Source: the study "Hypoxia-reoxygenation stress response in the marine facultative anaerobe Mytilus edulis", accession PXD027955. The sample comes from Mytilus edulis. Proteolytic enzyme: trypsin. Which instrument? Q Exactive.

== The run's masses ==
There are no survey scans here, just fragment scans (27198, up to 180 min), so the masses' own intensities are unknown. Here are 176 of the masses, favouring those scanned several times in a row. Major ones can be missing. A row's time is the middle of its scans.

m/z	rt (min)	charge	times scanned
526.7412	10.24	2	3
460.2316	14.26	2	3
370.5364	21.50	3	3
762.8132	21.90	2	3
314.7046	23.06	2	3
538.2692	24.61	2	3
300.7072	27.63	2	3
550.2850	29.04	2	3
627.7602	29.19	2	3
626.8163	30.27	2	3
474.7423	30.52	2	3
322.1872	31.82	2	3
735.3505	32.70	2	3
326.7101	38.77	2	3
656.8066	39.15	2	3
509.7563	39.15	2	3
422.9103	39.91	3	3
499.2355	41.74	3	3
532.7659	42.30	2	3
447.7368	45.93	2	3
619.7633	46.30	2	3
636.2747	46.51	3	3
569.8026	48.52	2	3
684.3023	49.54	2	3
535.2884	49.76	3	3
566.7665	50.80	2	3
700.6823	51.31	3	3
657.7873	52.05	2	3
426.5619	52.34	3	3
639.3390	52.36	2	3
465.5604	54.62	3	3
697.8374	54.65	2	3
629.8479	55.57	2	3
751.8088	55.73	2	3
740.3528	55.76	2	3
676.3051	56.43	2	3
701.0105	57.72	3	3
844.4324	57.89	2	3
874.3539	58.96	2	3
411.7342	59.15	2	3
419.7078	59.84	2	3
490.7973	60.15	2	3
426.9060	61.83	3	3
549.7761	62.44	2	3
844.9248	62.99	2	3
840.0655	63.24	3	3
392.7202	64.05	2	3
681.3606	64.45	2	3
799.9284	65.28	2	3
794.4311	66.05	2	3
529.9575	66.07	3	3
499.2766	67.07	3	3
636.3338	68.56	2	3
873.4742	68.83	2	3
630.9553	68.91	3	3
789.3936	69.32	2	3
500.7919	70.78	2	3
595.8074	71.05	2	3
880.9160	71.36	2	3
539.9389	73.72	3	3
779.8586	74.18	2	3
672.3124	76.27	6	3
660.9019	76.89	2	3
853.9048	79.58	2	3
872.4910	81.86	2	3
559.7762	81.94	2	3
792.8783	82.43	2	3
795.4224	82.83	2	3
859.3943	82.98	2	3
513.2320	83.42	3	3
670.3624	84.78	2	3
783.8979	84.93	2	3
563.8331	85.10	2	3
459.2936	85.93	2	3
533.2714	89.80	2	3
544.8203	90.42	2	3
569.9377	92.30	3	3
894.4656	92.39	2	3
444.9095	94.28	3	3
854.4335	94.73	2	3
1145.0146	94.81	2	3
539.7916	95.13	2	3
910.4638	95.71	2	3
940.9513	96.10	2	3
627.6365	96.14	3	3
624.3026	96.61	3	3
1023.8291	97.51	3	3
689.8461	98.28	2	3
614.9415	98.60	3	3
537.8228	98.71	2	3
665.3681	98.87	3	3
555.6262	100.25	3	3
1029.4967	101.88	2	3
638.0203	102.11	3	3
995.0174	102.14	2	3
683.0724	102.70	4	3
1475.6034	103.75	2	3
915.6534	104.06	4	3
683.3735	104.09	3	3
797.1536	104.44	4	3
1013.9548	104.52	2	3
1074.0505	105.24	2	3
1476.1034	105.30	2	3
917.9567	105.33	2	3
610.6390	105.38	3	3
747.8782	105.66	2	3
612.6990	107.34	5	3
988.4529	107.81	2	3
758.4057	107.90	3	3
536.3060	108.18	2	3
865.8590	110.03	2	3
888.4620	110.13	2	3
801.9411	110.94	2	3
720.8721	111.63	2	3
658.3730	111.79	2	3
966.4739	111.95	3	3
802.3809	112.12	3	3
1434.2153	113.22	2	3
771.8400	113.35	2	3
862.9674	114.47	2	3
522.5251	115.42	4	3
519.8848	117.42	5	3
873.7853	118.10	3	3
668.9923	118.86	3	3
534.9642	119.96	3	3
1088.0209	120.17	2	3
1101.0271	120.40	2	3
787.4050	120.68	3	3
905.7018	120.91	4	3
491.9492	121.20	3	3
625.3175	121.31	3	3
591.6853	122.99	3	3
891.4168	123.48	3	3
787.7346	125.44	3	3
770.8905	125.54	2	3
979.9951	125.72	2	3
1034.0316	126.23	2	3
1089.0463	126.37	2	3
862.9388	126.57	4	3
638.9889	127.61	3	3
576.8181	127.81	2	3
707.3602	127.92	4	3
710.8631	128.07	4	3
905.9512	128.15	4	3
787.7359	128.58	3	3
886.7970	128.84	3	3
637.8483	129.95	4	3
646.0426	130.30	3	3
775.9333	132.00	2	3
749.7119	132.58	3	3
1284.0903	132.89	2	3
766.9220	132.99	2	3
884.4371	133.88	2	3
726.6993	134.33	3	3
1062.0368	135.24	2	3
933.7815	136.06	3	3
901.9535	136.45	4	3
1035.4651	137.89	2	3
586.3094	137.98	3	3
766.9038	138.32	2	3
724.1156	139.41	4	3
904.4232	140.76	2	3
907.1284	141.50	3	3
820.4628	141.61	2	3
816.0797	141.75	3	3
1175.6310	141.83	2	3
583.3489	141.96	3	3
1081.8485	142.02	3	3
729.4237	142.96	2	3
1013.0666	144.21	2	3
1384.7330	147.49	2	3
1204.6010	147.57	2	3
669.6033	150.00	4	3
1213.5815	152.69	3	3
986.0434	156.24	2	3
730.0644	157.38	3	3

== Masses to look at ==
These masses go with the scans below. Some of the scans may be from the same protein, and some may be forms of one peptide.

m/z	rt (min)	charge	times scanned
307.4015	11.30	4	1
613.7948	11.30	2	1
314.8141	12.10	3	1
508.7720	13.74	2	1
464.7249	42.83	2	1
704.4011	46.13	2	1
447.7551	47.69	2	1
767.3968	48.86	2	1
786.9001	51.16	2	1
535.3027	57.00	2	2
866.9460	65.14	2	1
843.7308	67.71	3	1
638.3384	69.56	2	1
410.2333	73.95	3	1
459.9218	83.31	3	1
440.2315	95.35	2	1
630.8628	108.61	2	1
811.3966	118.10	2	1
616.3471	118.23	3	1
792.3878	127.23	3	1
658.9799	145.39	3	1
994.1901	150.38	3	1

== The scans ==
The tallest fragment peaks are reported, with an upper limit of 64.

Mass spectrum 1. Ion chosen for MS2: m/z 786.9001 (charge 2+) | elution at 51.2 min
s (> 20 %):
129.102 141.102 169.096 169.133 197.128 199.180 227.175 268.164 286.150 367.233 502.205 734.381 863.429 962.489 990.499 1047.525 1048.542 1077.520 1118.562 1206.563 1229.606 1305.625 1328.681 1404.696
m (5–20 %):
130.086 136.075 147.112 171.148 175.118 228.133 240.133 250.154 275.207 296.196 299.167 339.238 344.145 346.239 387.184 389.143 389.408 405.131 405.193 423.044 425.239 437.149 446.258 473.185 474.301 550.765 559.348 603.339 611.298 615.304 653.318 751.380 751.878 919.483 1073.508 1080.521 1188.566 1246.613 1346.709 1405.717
First choice: APVVEDVEMEQAKK [almost certain]
Source protein: SHSP domain-containing protein (MEDL_36713, A0A8S3SYN5)
Annotation: 129.10: y1-H2O | 130.09: y1-NH3 | 141.10: a2 | 147.11: y1 | 169.10: b2 | 169.13: internal PV-CO | 197.13: internal PV | 250.15: b3-H2O | 268.16: b3 | 275.21: y2 | 296.20: internal PVV | 339.24: a4 | 344.15: internal VED | 346.24: y3 | 367.23: b4 | 425.24: internal PVVE | 473.19: internal EDVE | 474.30: y4 | 603.34: y5 | 611.30: b6 | 653.32: y11++ | 734.38: y6 | 751.38: y13++ | 751.88: y13++ isotope | 863.43: y7 | 962.49: y8 | 1077.52: y9 | 1206.56: y10 | 1305.63: y11 | 1404.70: y12

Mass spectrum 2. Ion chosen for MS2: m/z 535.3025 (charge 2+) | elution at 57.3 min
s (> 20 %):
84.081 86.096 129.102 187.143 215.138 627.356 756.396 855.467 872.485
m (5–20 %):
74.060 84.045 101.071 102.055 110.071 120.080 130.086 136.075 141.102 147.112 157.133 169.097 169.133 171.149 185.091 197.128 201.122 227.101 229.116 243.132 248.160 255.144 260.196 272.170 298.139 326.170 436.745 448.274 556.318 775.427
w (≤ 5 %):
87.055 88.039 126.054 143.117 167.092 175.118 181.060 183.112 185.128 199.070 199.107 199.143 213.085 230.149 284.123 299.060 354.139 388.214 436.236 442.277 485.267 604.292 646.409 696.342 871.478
First choice: TLVEANGLPR [almost certain]
Source protein: CTNND2 (MEDL_69376, A0A8S3VNP9)
Annotation: 74.06: a1 | 84.05: immonium E-H2O | 86.10: immonium L/I | 87.06: immonium N | 102.06: immonium E | 175.12: y1 | 187.14: a2 | 197.13: b2-H2O | 201.12: internal VE-CO | 215.14: b2 | 229.12: internal VE | 255.14: y2-NH3 | 272.17: y2 | 442.28: y4 | 556.32: y5 | 627.36: y6 | 756.40: y7 | 855.47: y8

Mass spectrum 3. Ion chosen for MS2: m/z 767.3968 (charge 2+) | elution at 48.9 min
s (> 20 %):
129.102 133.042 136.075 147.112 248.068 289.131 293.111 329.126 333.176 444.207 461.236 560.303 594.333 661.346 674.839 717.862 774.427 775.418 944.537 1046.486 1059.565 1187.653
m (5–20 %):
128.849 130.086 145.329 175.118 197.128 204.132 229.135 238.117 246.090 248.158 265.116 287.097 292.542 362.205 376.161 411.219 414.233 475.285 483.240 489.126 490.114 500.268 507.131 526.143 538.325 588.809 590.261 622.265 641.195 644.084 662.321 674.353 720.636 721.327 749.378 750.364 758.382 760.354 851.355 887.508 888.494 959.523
First choice: VSC(cam)KDGILTVQGEK [almost certain]
Source protein: SHSP domain-containing protein (MEDL_36713, A0A8S3SYN5)
Annotation: 129.10: y1-H2O | 130.09: y1-NH3 | 133.04: immonium C(cam) | 147.11: y1 | 248.07: internal SC(cam) | 289.13: internal C(cam)K | 329.13: b3-H2O | 333.18: y3 | 376.16: internal SC(cam)K | 414.23: internal KDGI | 444.21: y4-NH3 | 461.24: y4 | 560.30: y5 | 590.26: b5 | 594.33: y11++ | 661.35: y6 | 674.35: y12++ | 717.86: y13++ | 758.38: precursor-H2O++ | 760.35: b7 | 774.43: y7 | 887.51: y8 | 944.54: y9 | 1059.57: y10 | 1187.65: y11

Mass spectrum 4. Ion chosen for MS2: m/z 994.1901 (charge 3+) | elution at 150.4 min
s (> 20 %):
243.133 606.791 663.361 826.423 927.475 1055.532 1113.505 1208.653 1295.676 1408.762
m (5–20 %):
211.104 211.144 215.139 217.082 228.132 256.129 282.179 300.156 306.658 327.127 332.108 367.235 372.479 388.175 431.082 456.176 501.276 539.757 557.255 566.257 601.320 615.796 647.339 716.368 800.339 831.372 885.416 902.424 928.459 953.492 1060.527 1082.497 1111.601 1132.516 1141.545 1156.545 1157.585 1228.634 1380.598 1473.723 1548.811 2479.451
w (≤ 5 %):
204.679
First choice: EGIISTDDAQTVLEVLSPAITYTSVQTK picked at isotope +1 [highly likely]
Source protein: DST (MEDL_9185, A0A8S3QHD7)
Annotation: 215.14: internal IT | 217.08: internal TD | 228.13: internal VQ | 243.13: internal LE | 256.13: internal SPA | 282.18: internal PAI | 300.16: b3 | 332.11: internal TDD | 601.32: b6 | 647.34: internal PAITYT | 663.36: y6 | 826.42: y7 | 831.37: b8 | 902.42: b9 | 927.48: y8 | 1111.60: y10 | 1113.51: b11-H2O | 1208.65: y11 | 1295.68: y12 | 1408.76: y13

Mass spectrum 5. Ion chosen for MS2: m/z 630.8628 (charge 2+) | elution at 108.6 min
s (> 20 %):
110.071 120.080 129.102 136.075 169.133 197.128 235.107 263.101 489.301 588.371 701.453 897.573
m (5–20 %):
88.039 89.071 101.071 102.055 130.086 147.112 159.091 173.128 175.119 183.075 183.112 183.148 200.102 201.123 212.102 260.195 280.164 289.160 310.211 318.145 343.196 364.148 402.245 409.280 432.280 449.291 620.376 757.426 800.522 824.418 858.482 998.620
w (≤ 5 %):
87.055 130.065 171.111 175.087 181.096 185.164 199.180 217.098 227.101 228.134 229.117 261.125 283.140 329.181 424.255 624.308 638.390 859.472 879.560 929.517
First choice: DFTPVLVGTALK [almost certain]
Source protein: FusA (MEDL_26918, A0A8S3RVW7)
Annotation: 88.04: a1 | 120.08: immonium F | 129.10: y1-H2O | 130.09: y1-NH3 | 147.11: y1 | 169.13: internal PV-CO | 197.13: internal PV | 235.11: a2 | 260.20: y2 | 263.10: b2 | 310.21: internal PVL | 329.18: internal VGTA | 343.20: internal GTAL | 364.15: b3 | 409.28: internal PVLV | 432.28: y4 | 449.29: y9++ | 489.30: y5 | 588.37: y6 | 701.45: y7 | 800.52: y8 | 879.56: y9-H2O | 897.57: y9 | 998.62: y10

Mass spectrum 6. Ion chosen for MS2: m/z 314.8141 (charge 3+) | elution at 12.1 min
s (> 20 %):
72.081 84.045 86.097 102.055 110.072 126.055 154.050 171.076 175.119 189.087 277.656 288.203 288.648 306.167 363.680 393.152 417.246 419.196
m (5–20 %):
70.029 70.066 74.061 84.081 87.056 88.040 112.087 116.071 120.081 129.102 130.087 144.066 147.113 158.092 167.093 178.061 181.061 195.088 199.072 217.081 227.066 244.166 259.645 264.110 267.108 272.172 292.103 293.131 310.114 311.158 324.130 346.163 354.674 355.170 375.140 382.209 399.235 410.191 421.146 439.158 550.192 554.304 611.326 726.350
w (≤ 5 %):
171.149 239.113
First choice: SEDGHEIR [almost certain]
Source protein: SHSP domain-containing protein (MEDL_36713, A0A8S3SYN5)
Annotation: 84.05: immonium E-H2O | 86.10: immonium L/I | 88.04: immonium D | 102.06: immonium E | 110.07: immonium H | 112.09: immonium R-NH3 | 158.09: y1-NH3 | 167.09: internal GH-CO | 175.12: y1 | 189.09: a2 | 195.09: internal GH | 199.07: b2-H2O | 217.08: b2 | 239.11: internal HE-CO | 267.11: internal HE | 277.66: y4++ | 288.20: y2 | 306.17: y5++ | 310.11: internal DGH | 324.13: internal GHE | 354.67: y6-H2O++ | 355.17: y6-NH3++ | 363.68: y6++ | 399.24: y3-H2O | 417.25: y3 | 419.20: y7-H2O++ | 439.16: internal EDGH | 554.30: y4 | 611.33: y5 | 726.35: y6

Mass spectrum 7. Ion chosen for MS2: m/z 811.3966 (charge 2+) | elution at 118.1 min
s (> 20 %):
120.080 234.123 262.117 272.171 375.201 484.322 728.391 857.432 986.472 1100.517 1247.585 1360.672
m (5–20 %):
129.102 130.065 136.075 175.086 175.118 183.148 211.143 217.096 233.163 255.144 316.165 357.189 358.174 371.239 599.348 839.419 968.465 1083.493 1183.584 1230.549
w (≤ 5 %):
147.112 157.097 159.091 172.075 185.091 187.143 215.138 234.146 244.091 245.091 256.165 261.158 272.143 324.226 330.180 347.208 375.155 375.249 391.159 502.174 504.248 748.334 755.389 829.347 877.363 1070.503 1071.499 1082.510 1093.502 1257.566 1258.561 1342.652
First choice: NFLFNEEEDLVPR [almost certain]
Source protein: sphinganine-1-phosphate aldolase (MEDL_7266, A0A8S3QE47)
Annotation: 120.08: immonium F | 175.12: y1 | 233.16: internal FL-CO | 234.12: a2 | 244.09: internal NE | 245.09: b2-NH3 | 255.14: y2-NH3 | 261.16: internal FL | 262.12: b2 | 272.17: y2 | 347.21: a3 | 357.19: b3-H2O | 358.17: b3-NH3 | 371.24: y3 | 375.20: b3 | 391.16: internal FNE | 484.32: y4 | 502.17: internal NEEE | 599.35: y5 | 728.39: y6 | 748.33: b6-NH3 | 839.42: y7-H2O | 857.43: y7 | 877.36: b7-NH3 | 968.47: y8-H2O | 986.47: y8 | 1082.51: y9-H2O | 1083.49: y9-NH3 | 1100.52: y9 | 1230.55: y10-NH3 | 1247.59: y10 | 1342.65: y11-H2O | 1360.67: y11

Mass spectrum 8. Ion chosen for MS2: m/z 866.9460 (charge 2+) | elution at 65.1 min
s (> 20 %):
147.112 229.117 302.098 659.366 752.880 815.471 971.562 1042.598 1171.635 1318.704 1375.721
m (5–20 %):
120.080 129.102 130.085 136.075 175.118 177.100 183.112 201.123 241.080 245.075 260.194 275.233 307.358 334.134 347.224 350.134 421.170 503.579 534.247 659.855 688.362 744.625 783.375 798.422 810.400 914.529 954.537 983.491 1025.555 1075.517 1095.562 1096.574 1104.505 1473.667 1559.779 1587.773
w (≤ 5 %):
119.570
First choice: LDEGFEAGVRPQSSLK [almost certain]
Source protein: STAS domain-containing protein (MEDL_20594, A0A8S3RGW0)
Annotation: 120.08: immonium F | 129.10: y1-H2O | 130.09: y1-NH3 | 147.11: y1 | 201.12: a2 | 229.12: b2 | 245.08: internal DE | 260.19: y2 | 302.10: internal DEG | 347.22: y3 | 659.37: y6 | 659.86: y12++ | 688.36: y13++ | 752.88: y14++ | 810.40: y15++ | 815.47: y7 | 914.53: y8 | 954.54: y9-NH3 | 971.56: y9 | 1025.56: y10-NH3 | 1042.60: y10 | 1171.64: y11 | 1318.70: y12 | 1375.72: y13 | 1473.67: b14

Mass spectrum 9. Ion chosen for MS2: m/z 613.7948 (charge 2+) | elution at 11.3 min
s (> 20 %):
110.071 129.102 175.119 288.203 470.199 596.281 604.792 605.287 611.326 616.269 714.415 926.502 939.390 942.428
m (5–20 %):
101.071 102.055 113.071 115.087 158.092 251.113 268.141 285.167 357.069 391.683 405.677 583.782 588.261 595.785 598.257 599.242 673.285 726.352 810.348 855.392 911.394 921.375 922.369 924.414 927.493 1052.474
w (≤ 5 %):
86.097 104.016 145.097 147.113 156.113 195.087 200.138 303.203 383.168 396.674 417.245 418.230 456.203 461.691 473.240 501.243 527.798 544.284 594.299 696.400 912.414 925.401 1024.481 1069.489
Relative to scan 6, the neutral mass is about 284.15 Da heavier. Recurring here: that scan's y1, y2, y3, y5 and y6. Moved by the same mass: that scan's b2 to 501.24 (b4 here).
First choice: QRSEDGHEIR [almost certain]
Source protein: SHSP domain-containing protein (MEDL_36713, A0A8S3SYN5)
Annotation: 86.10: immonium L/I | 101.07: a1 | 102.06: immonium E | 110.07: immonium H | 158.09: y1-NH3 | 175.12: y1 | 195.09: internal GH | 268.14: b2-NH3 | 285.17: b2 | 288.20: y2 | 396.67: b7-H2O++ | 405.68: b7++ | 417.25: y3 | 461.69: b8-NH3++ | 470.20: b8++ | 501.24: b4 | 594.30: y5-NH3 | 598.26: b5-H2O | 599.24: b5-NH3 | 604.79: precursor-H2O++ | 605.29: precursor-NH3++ | 611.33: y5 | 616.27: b5 | 673.29: b6 | 726.35: y6 | 810.35: b7 | 855.39: y7 | 911.39: a8 | 921.38: b8-H2O | 922.37: b8-NH3 | 924.41: y8-H2O | 925.40: y8-NH3 | 939.39: b8 | 942.43: y8 | 1024.48: a9 | 1052.47: b9

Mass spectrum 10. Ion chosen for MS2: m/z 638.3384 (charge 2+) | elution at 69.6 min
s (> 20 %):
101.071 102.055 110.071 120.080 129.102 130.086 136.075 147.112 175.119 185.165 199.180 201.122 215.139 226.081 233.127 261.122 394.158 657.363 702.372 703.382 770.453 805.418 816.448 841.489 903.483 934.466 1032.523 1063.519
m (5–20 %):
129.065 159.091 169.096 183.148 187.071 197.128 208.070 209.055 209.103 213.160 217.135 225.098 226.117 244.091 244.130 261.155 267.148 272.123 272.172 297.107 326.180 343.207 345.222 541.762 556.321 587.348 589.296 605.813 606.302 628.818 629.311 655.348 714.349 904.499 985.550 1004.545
First choice: GDVYAITNVPAR [almost certain]
Source protein: FAF1 (MEDL_24155, A0A8S3RP21)
Annotation: 136.08: immonium Y | 175.12: y1 | 244.13: a3 | 272.12: b3 | 326.18: y3-NH3 | 343.21: y3 | 556.32: y5 | 657.36: y6 | 770.45: y7 | 841.49: y8 | 1004.55: y9

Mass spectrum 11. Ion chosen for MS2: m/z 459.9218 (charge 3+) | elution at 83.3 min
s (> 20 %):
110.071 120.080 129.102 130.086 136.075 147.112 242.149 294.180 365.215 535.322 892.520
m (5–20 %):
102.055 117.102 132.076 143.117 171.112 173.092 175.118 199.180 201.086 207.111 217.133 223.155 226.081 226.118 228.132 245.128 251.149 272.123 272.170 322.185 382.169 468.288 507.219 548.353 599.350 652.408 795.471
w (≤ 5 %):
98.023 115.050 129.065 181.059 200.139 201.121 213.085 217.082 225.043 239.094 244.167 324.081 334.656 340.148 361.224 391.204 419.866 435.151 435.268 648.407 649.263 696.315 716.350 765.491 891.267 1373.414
First choice: NQDKPFIGLAFK [almost certain]
Source protein: FusA (MEDL_26918, A0A8S3RVW7)
Annotation: 120.08: immonium F | 129.10: y1-H2O | 130.09: y1-NH3 | 143.12: internal IG-CO | 147.11: y1 | 171.11: internal IG | 217.13: internal PF-CO | 226.08: b2-NH3 | 242.15: internal GLA | 245.13: internal PF | 294.18: y2 | 365.22: y3 | 535.32: y5 | 599.35: internal PFIGLA | 648.41: y6 | 795.47: y7 | 892.52: y8

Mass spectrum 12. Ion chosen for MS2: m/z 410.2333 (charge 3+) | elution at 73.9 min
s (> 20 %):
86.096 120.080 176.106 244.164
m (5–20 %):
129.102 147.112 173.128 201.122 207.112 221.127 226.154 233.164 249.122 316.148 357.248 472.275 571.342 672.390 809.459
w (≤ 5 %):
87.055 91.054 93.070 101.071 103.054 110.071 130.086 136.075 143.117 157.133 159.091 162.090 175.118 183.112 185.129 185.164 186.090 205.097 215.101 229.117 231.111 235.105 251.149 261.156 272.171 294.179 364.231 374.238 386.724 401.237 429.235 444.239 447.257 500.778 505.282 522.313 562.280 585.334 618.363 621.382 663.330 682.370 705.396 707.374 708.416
First choice: SFAITSVIHPR picked at isotope +1 [more likely than not] / DLSQNKSVLPK [less likely]
More than one peptide fits the precursor and some of the fragments.
Source protein: DST (MEDL_9185, A0A8S3QHD7), if the peptide is right
Annotation (first sequence): 86.10: immonium L/I | 110.07: immonium H | 120.08: immonium F | 175.12: y1 | 207.11: a2 | 235.11: b2 | 272.17: y2 | 401.24: internal ITSV | 505.28: y4-NH3 | 522.31: y4 | 621.38: y5 | 708.42: y6 | 809.46: y7

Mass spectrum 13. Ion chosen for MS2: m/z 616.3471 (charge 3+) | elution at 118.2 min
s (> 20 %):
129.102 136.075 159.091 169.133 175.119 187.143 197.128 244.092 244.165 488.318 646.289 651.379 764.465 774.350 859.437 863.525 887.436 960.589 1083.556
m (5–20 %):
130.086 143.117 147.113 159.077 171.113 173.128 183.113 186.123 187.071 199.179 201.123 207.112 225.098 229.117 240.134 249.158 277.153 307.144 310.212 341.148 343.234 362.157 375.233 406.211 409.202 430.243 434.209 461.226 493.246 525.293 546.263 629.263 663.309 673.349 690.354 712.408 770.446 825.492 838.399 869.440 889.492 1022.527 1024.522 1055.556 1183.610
First choice: NYRPDQLPVLYIISR [highly likely]
Source protein: FAF1 (MEDL_24155, A0A8S3RP21)
Annotation: 136.08: immonium Y | 169.13: internal PV-CO | 173.13: internal IS-CO | 175.12: y1 | 183.11: internal IS-H2O | 197.13: internal PV | 201.12: internal IS | 244.09: internal DQ | 249.16: internal LY-CO | 277.15: internal LY | 310.21: internal LPV | 375.23: y3 | 434.21: b3 | 488.32: y4 | 629.26: b5-NH3 | 646.29: b5 | 651.38: y5 | 764.47: y6 | 774.35: b6 | 859.44: a7 | 863.53: y7 | 887.44: b7 | 960.59: y8 | 1055.56: a9 | 1083.56: b9

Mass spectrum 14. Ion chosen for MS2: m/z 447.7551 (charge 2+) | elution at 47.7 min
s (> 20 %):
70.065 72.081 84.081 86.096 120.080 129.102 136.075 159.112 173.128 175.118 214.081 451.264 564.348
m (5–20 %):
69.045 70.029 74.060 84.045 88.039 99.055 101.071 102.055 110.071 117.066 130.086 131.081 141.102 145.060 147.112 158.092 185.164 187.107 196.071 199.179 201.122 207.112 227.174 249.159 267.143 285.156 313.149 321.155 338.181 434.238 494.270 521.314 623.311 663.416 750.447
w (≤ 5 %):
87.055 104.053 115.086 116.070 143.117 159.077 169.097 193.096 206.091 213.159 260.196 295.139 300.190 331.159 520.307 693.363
First choice: GSSVILYR [almost certain]
Source protein: sphinganine-1-phosphate aldolase (MEDL_7266, A0A8S3QE47)
Annotation: 72.08: immonium V | 86.10: immonium L/I | 117.07: a2 | 136.08: immonium Y | 145.06: b2 | 158.09: y1-NH3 | 159.11: internal SV-CO | 169.10: internal SV-H2O | 175.12: y1 | 185.16: internal VI-CO | 187.11: internal SV | 199.18: internal IL-CO | 213.16: internal VI | 214.08: b3-H2O | 227.17: internal IL | 300.19: internal SVI | 313.15: b4-H2O | 321.16: y2-NH3 | 331.16: b4 | 338.18: y2 | 434.24: y3-NH3 | 451.26: y3 | 564.35: y4 | 663.42: y5 | 750.45: y6

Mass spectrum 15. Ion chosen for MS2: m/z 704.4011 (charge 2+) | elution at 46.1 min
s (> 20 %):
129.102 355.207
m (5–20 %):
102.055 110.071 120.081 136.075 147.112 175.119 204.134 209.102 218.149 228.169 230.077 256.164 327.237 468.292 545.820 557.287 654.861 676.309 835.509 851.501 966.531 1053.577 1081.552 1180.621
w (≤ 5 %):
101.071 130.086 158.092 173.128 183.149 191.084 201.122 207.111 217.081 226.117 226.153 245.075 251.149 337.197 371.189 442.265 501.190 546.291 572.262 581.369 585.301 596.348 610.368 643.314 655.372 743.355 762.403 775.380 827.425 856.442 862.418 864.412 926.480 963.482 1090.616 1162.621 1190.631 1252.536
First choice: VKVDN(deam)GNVIIHAK [almost certain]
Source protein: SHSP domain-containing protein (MEDL_36713, A0A8S3SYN5)
Annotation: 110.07: immonium H | 129.10: y1-H2O | 130.09: y1-NH3 | 147.11: y1 | 201.12: y2-NH3 | 209.10: internal HA | 218.15: y2 | 228.17: b2 | 251.15: internal IH | 327.24: b3 | 337.20: y3-H2O | 355.21: y3 | 442.27: b4 | 468.29: y4 | 557.29: b5 | 581.37: y5 | 654.86: y12++ | 827.43: b8 | 851.50: y8 | 966.53: y9 | 1053.58: b10 | 1081.55: y10 | 1162.62: y11-H2O | 1180.62: y11 | 1190.63: b11

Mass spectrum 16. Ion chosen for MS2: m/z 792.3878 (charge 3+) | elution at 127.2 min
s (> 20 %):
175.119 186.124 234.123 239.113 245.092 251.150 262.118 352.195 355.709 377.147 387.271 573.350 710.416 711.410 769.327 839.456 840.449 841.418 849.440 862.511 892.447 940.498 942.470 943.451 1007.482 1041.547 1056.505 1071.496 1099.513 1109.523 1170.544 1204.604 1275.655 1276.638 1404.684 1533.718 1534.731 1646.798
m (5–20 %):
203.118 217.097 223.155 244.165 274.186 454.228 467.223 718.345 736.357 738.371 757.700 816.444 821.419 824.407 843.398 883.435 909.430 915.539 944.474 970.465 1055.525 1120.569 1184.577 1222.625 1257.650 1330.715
First choice: NFDLTHLEEAYTTEHWLVR picked at isotope +1 [almost certain]
Source protein: dolichyl-diphosphooligosaccharide--protein glycotransferase (MEDL_23348, A0A8S3RIK5)
Annotation: 175.12: y1 | 223.16: internal HL-CO | 234.12: a2 | 239.11: internal TH | 245.09: b2-NH3 | 251.15: internal HL | 262.12: b2 | 274.19: y2 | 352.20: internal LTH | 355.71: y5++ | 377.15: b3 | 387.27: y3 | 467.22: internal DLTH | 573.35: y4 | 710.42: y5 | 824.41: b7-NH3 | 839.46: y6 | 841.42: b7 | 883.44: y14-H2O++ | 892.45: y14++ | 940.50: y7 | 942.47: a8 | 970.47: b8 | 1041.55: y8 | 1099.51: b9 | 1170.54: b10 | 1204.60: y9 | 1257.65: y10-H2O | 1275.66: y10 | 1404.68: y11 | 1533.72: y12 | 1534.73: y12 isotope | 1646.80: y13

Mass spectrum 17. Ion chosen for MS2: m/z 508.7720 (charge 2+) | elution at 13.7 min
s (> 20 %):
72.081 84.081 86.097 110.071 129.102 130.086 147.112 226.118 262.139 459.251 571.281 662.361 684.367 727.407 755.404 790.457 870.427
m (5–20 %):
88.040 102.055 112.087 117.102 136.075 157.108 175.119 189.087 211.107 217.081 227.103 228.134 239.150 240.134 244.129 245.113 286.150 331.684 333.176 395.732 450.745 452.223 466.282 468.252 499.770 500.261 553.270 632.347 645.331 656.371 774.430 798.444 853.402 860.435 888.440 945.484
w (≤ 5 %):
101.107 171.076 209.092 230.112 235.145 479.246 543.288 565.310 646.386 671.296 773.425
First choice: RPETSLADK [almost certain]
Source protein: SHSP domain-containing protein (MEDL_36713, A0A8S3SYN5)
Annotation: 84.08: immonium K-NH3 | 86.10: immonium L/I | 88.04: immonium D | 101.11: immonium K | 102.06: immonium E | 112.09: immonium R-NH3 | 129.10: y1-H2O | 130.09: y1-NH3 | 147.11: y1 | 244.13: y2-H2O | 245.11: y2-NH3 | 262.14: y2 | 333.18: y3 | 499.77: precursor-H2O++ | 500.26: precursor-NH3++ | 543.29: a5 | 553.27: b5-H2O | 571.28: b5 | 656.37: a6 | 684.37: b6 | 727.41: a7 | 755.40: b7 | 853.40: b8-NH3 | 860.44: y8 | 870.43: b8

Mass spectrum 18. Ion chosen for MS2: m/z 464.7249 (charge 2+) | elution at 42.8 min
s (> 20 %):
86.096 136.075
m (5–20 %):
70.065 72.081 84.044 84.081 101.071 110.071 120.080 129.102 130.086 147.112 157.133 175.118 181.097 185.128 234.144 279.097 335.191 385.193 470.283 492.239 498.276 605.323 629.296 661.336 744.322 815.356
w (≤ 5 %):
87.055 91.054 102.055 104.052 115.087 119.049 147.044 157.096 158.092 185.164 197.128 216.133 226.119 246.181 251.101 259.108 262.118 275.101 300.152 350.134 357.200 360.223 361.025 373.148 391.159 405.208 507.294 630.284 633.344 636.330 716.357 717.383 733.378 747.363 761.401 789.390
First choice: LADYMTSK [almost certain]
Source protein: sphinganine-1-phosphate aldolase (MEDL_7266, A0A8S3QE47)
Annotation: 84.08: immonium K-NH3 | 86.10: immonium L/I | 104.05: immonium M | 129.10: y1-H2O | 130.09: y1-NH3 | 136.08: immonium Y | 147.11: y1 | 157.13: a2 | 185.13: b2 | 216.13: y2-H2O | 234.14: y2 | 251.10: internal DY-CO | 279.10: internal DY | 300.15: b3 | 335.19: y3 | 350.13: internal ADY | 629.30: y5 | 744.32: y6 | 815.36: y7

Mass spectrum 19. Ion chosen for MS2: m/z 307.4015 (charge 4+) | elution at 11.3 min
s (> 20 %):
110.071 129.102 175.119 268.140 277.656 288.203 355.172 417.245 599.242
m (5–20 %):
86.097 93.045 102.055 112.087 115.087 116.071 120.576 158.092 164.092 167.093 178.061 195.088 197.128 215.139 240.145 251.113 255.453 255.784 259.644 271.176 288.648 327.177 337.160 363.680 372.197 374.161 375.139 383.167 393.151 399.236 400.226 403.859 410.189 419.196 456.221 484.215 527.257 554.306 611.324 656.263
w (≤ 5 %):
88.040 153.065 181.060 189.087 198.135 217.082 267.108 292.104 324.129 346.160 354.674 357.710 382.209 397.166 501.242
The same neutral mass as scan 9, in a different charge state and at about the same time. The peaks in common include scan 9's b4, y1, y2, y3 and y5.
First choice: QRSEDGHEIR [almost certain]
Source protein: SHSP domain-containing protein (MEDL_36713, A0A8S3SYN5)
Annotation: 86.10: immonium L/I | 88.04: immonium D | 102.06: immonium E | 110.07: immonium H | 112.09: immonium R-NH3 | 158.09: y1-NH3 | 167.09: internal GH-CO | 175.12: y1 | 189.09: internal SE-CO | 195.09: internal GH | 217.08: internal SE | 267.11: internal HE | 268.14: b2-NH3 | 271.18: y2-NH3 | 277.66: y4++ | 288.20: y2 | 324.13: internal GHE | 354.67: y6-H2O++ | 355.17: b3-NH3 | 363.68: y6++ | 372.20: b3 | 397.17: b7-NH3++ | 399.24: y3-H2O | 417.25: y3 | 419.20: y7-H2O++ | 484.22: b4-NH3 | 501.24: b4 | 554.31: y4 | 599.24: b5-NH3 | 611.32: y5 | 656.26: b6-NH3

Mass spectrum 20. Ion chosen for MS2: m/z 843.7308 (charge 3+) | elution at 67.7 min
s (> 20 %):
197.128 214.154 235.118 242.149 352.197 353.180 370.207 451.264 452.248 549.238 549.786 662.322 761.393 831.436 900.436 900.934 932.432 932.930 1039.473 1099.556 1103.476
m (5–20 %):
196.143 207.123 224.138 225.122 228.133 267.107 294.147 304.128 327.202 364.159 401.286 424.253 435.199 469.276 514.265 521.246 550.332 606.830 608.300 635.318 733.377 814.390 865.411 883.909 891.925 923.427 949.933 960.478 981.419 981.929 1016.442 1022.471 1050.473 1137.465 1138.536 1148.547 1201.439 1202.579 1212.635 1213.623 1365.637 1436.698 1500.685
First choice: QLQVVPHEGGALVSSDS(ph)HSNLM(ox)K [more likely than not] / QLQVVPHEGGALVSS(ph)DSHSNLM(ox)K [less likely] / QLQVVPHEGGALVSSDSHS(ph)NLM(ox)K [less likely]
The doubt is over which residue is modified.
Source protein: SHSP domain-containing protein (MEDL_36713, A0A8S3SYN5)
Annotation (first sequence): 197.13: internal VP | 207.12: internal PH-CO | 214.15: a2 | 224.14: b2-H2O | 225.12: b2-NH3 | 228.13: internal QV | 235.12: internal PH | 242.15: b2 | 267.11: internal HE | 294.15: y2 | 327.20: internal QVV | 352.20: b3-H2O | 353.18: b3-NH3 | 364.16: internal PHE | 370.21: b3 | 424.25: internal QVVP | 451.26: b4-H2O | 452.25: b4-NH3 | 469.28: b4 | 514.27: b10-H2O++ | 549.24: internal PHEGGA | 549.79: b11-H2O++ | 550.33: b5-H2O | 608.30: y5 | 814.39: y7-H3PO4 | 883.91: b17-H2O++ | 932.43: y18-H3PO4++ | 932.93: y18-H3PO4++ isotope | 981.42: y18++ | 981.93: y18++ isotope | 1016.44: y9-H3PO4 | 1099.56: b11-NH3 | 1103.48: y10-H3PO4 | 1201.44: y10 | 1212.64: b12-NH3

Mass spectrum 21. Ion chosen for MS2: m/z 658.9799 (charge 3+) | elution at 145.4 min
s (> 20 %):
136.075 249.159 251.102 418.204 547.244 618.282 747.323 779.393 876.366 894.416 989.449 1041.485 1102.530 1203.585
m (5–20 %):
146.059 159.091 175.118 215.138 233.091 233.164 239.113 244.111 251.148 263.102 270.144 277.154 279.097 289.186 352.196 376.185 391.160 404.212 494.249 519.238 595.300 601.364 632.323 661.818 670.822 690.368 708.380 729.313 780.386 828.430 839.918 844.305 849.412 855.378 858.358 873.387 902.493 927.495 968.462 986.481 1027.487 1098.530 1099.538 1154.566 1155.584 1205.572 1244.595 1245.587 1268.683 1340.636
First choice: DYGWIHTLLEEAENER [almost certain]
Source protein: Alternative oxidase (MEDL_37083, A0A8S3SUJ1)
Annotation: 136.08: immonium Y | 159.09: immonium W | 175.12: y1 | 215.14: internal TL | 239.11: internal HT | 251.10: a2 | 251.15: internal IH | 279.10: b2 | 352.20: internal IHT | 418.20: y3 | 494.25: internal GWIH | 547.24: y4 | 618.28: y5 | 661.82: y11-H2O++ | 670.82: y11++ | 729.31: y6-H2O | 747.32: y6 | 839.92: y14-H2O++ | 855.38: b7-H2O | 858.36: y7-H2O | 873.39: b7 | 876.37: y7 | 968.46: b8-H2O | 986.48: b8 | 989.45: y8 | 1102.53: y9 | 1203.59: y10 | 1340.64: y11

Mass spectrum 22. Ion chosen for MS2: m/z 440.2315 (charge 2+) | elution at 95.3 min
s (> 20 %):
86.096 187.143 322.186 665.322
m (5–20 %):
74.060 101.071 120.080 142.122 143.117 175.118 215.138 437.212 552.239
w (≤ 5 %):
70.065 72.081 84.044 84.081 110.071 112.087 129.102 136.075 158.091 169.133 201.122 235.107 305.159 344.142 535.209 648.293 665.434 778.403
First choice: TILDDFR [almost certain]
Source protein: dolichyl-diphosphooligosaccharide--protein glycotransferase (MEDL_23348, A0A8S3RIK5)
Annotation: 74.06: a1 | 86.10: immonium L/I | 112.09: immonium R-NH3 | 120.08: immonium F | 158.09: y1-NH3 | 175.12: y1 | 187.14: a2 | 215.14: b2 | 305.16: y2-NH3 | 322.19: y2 | 344.14: internal LDD | 437.21: y3 | 535.21: y4-NH3 | 552.24: y4 | 648.29: y5-NH3 | 665.32: y5 | 778.40: y6

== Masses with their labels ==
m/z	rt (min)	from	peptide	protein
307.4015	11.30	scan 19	QRSEDGHEIR	SHSP domain-containing protein (A0A8S3SYN5)
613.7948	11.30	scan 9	QRSEDGHEIR	SHSP domain-containing protein (A0A8S3SYN5)
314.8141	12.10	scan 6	SEDGHEIR	SHSP domain-containing protein (A0A8S3SYN5)
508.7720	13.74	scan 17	RPETSLADK	SHSP domain-containing protein (A0A8S3SYN5)
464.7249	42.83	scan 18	LADYMTSK	sphinganine-1-phosphate aldolase (A0A8S3QE47)
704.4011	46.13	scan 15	VKVDN(deam)GNVIIHAK	SHSP domain-containing protein (A0A8S3SYN5)
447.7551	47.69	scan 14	GSSVILYR	sphinganine-1-phosphate aldolase (A0A8S3QE47)
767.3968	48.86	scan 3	VSC(cam)KDGILTVQGEK	SHSP domain-containing protein (A0A8S3SYN5)
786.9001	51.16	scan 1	APVVEDVEMEQAKK	SHSP domain-containing protein (A0A8S3SYN5)
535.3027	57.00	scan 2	TLVEANGLPR	CTNND2 (A0A8S3VNP9)
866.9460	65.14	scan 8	LDEGFEAGVRPQSSLK	STAS domain-containing protein (A0A8S3RGW0)
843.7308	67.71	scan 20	QLQVVPHEGGALVSSDS(ph)HSNLM(ox)K (site uncertain)	SHSP domain-containing protein (A0A8S3SYN5)
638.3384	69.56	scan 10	GDVYAITNVPAR	FAF1 (A0A8S3RP21)
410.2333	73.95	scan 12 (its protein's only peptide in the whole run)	SFAITSVIHPR picked at isotope +1 (uncertain)	DST (A0A8S3QHD7), if the peptide is right (rests on one peptide)
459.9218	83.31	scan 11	NQDKPFIGLAFK	FusA (A0A8S3RVW7)
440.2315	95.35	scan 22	TILDDFR	dolichyl-diphosphooligosaccharide--protein glycotransferase (A0A8S3RIK5)
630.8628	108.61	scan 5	DFTPVLVGTALK	FusA (A0A8S3RVW7)
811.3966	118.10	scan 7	NFLFNEEEDLVPR	sphinganine-1-phosphate aldolase (A0A8S3QE47)
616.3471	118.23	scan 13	NYRPDQLPVLYIISR	FAF1 (A0A8S3RP21)
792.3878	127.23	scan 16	NFDLTHLEEAYTTEHWLVR picked at isotope +1	dolichyl-diphosphooligosaccharide--protein glycotransferase (A0A8S3RIK5)
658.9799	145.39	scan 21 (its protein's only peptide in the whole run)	DYGWIHTLLEEAENER	Alternative oxidase (A0A8S3SUJ1) (rests on one peptide)
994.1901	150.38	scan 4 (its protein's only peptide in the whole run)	EGIISTDDAQTVLEVLSPAITYTSVQTK picked at isotope +1	DST (A0A8S3QHD7) (rests on one peptide)

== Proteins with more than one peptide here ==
- Scans 1, 3, 6, 9, 15, 17, 19 and 20: 7 peptides of SHSP domain-containing protein (MEDL_36713, A0A8S3SYN5). These scans cover residues 54-62, 80-92, 144-166, 179-202 and 234-247 of its 247 residues.
- Scans 5 and 11: 2 peptides of FusA (MEDL_26918, A0A8S3RVW7). These scans cover residues 310-321 and 366-377 of its 633 residues.
- Scans 7, 14 and 18: 3 peptides of sphinganine-1-phosphate aldolase (MEDL_7266, A0A8S3QE47). These scans cover residues 51-63, 338-345 and 453-460 of its 545 residues.
- Scans 10 and 13: 2 peptides of FAF1 (MEDL_24155, A0A8S3RP21). These scans cover residues 252-263 and 471-485 of its 599 residues.
- Scans 16 and 22: 2 peptides of dolichyl-diphosphooligosaccharide--protein glycotransferase (MEDL_23348, A0A8S3RIK5). These scans cover residues 533-539 and 704-722 of its 777 residues.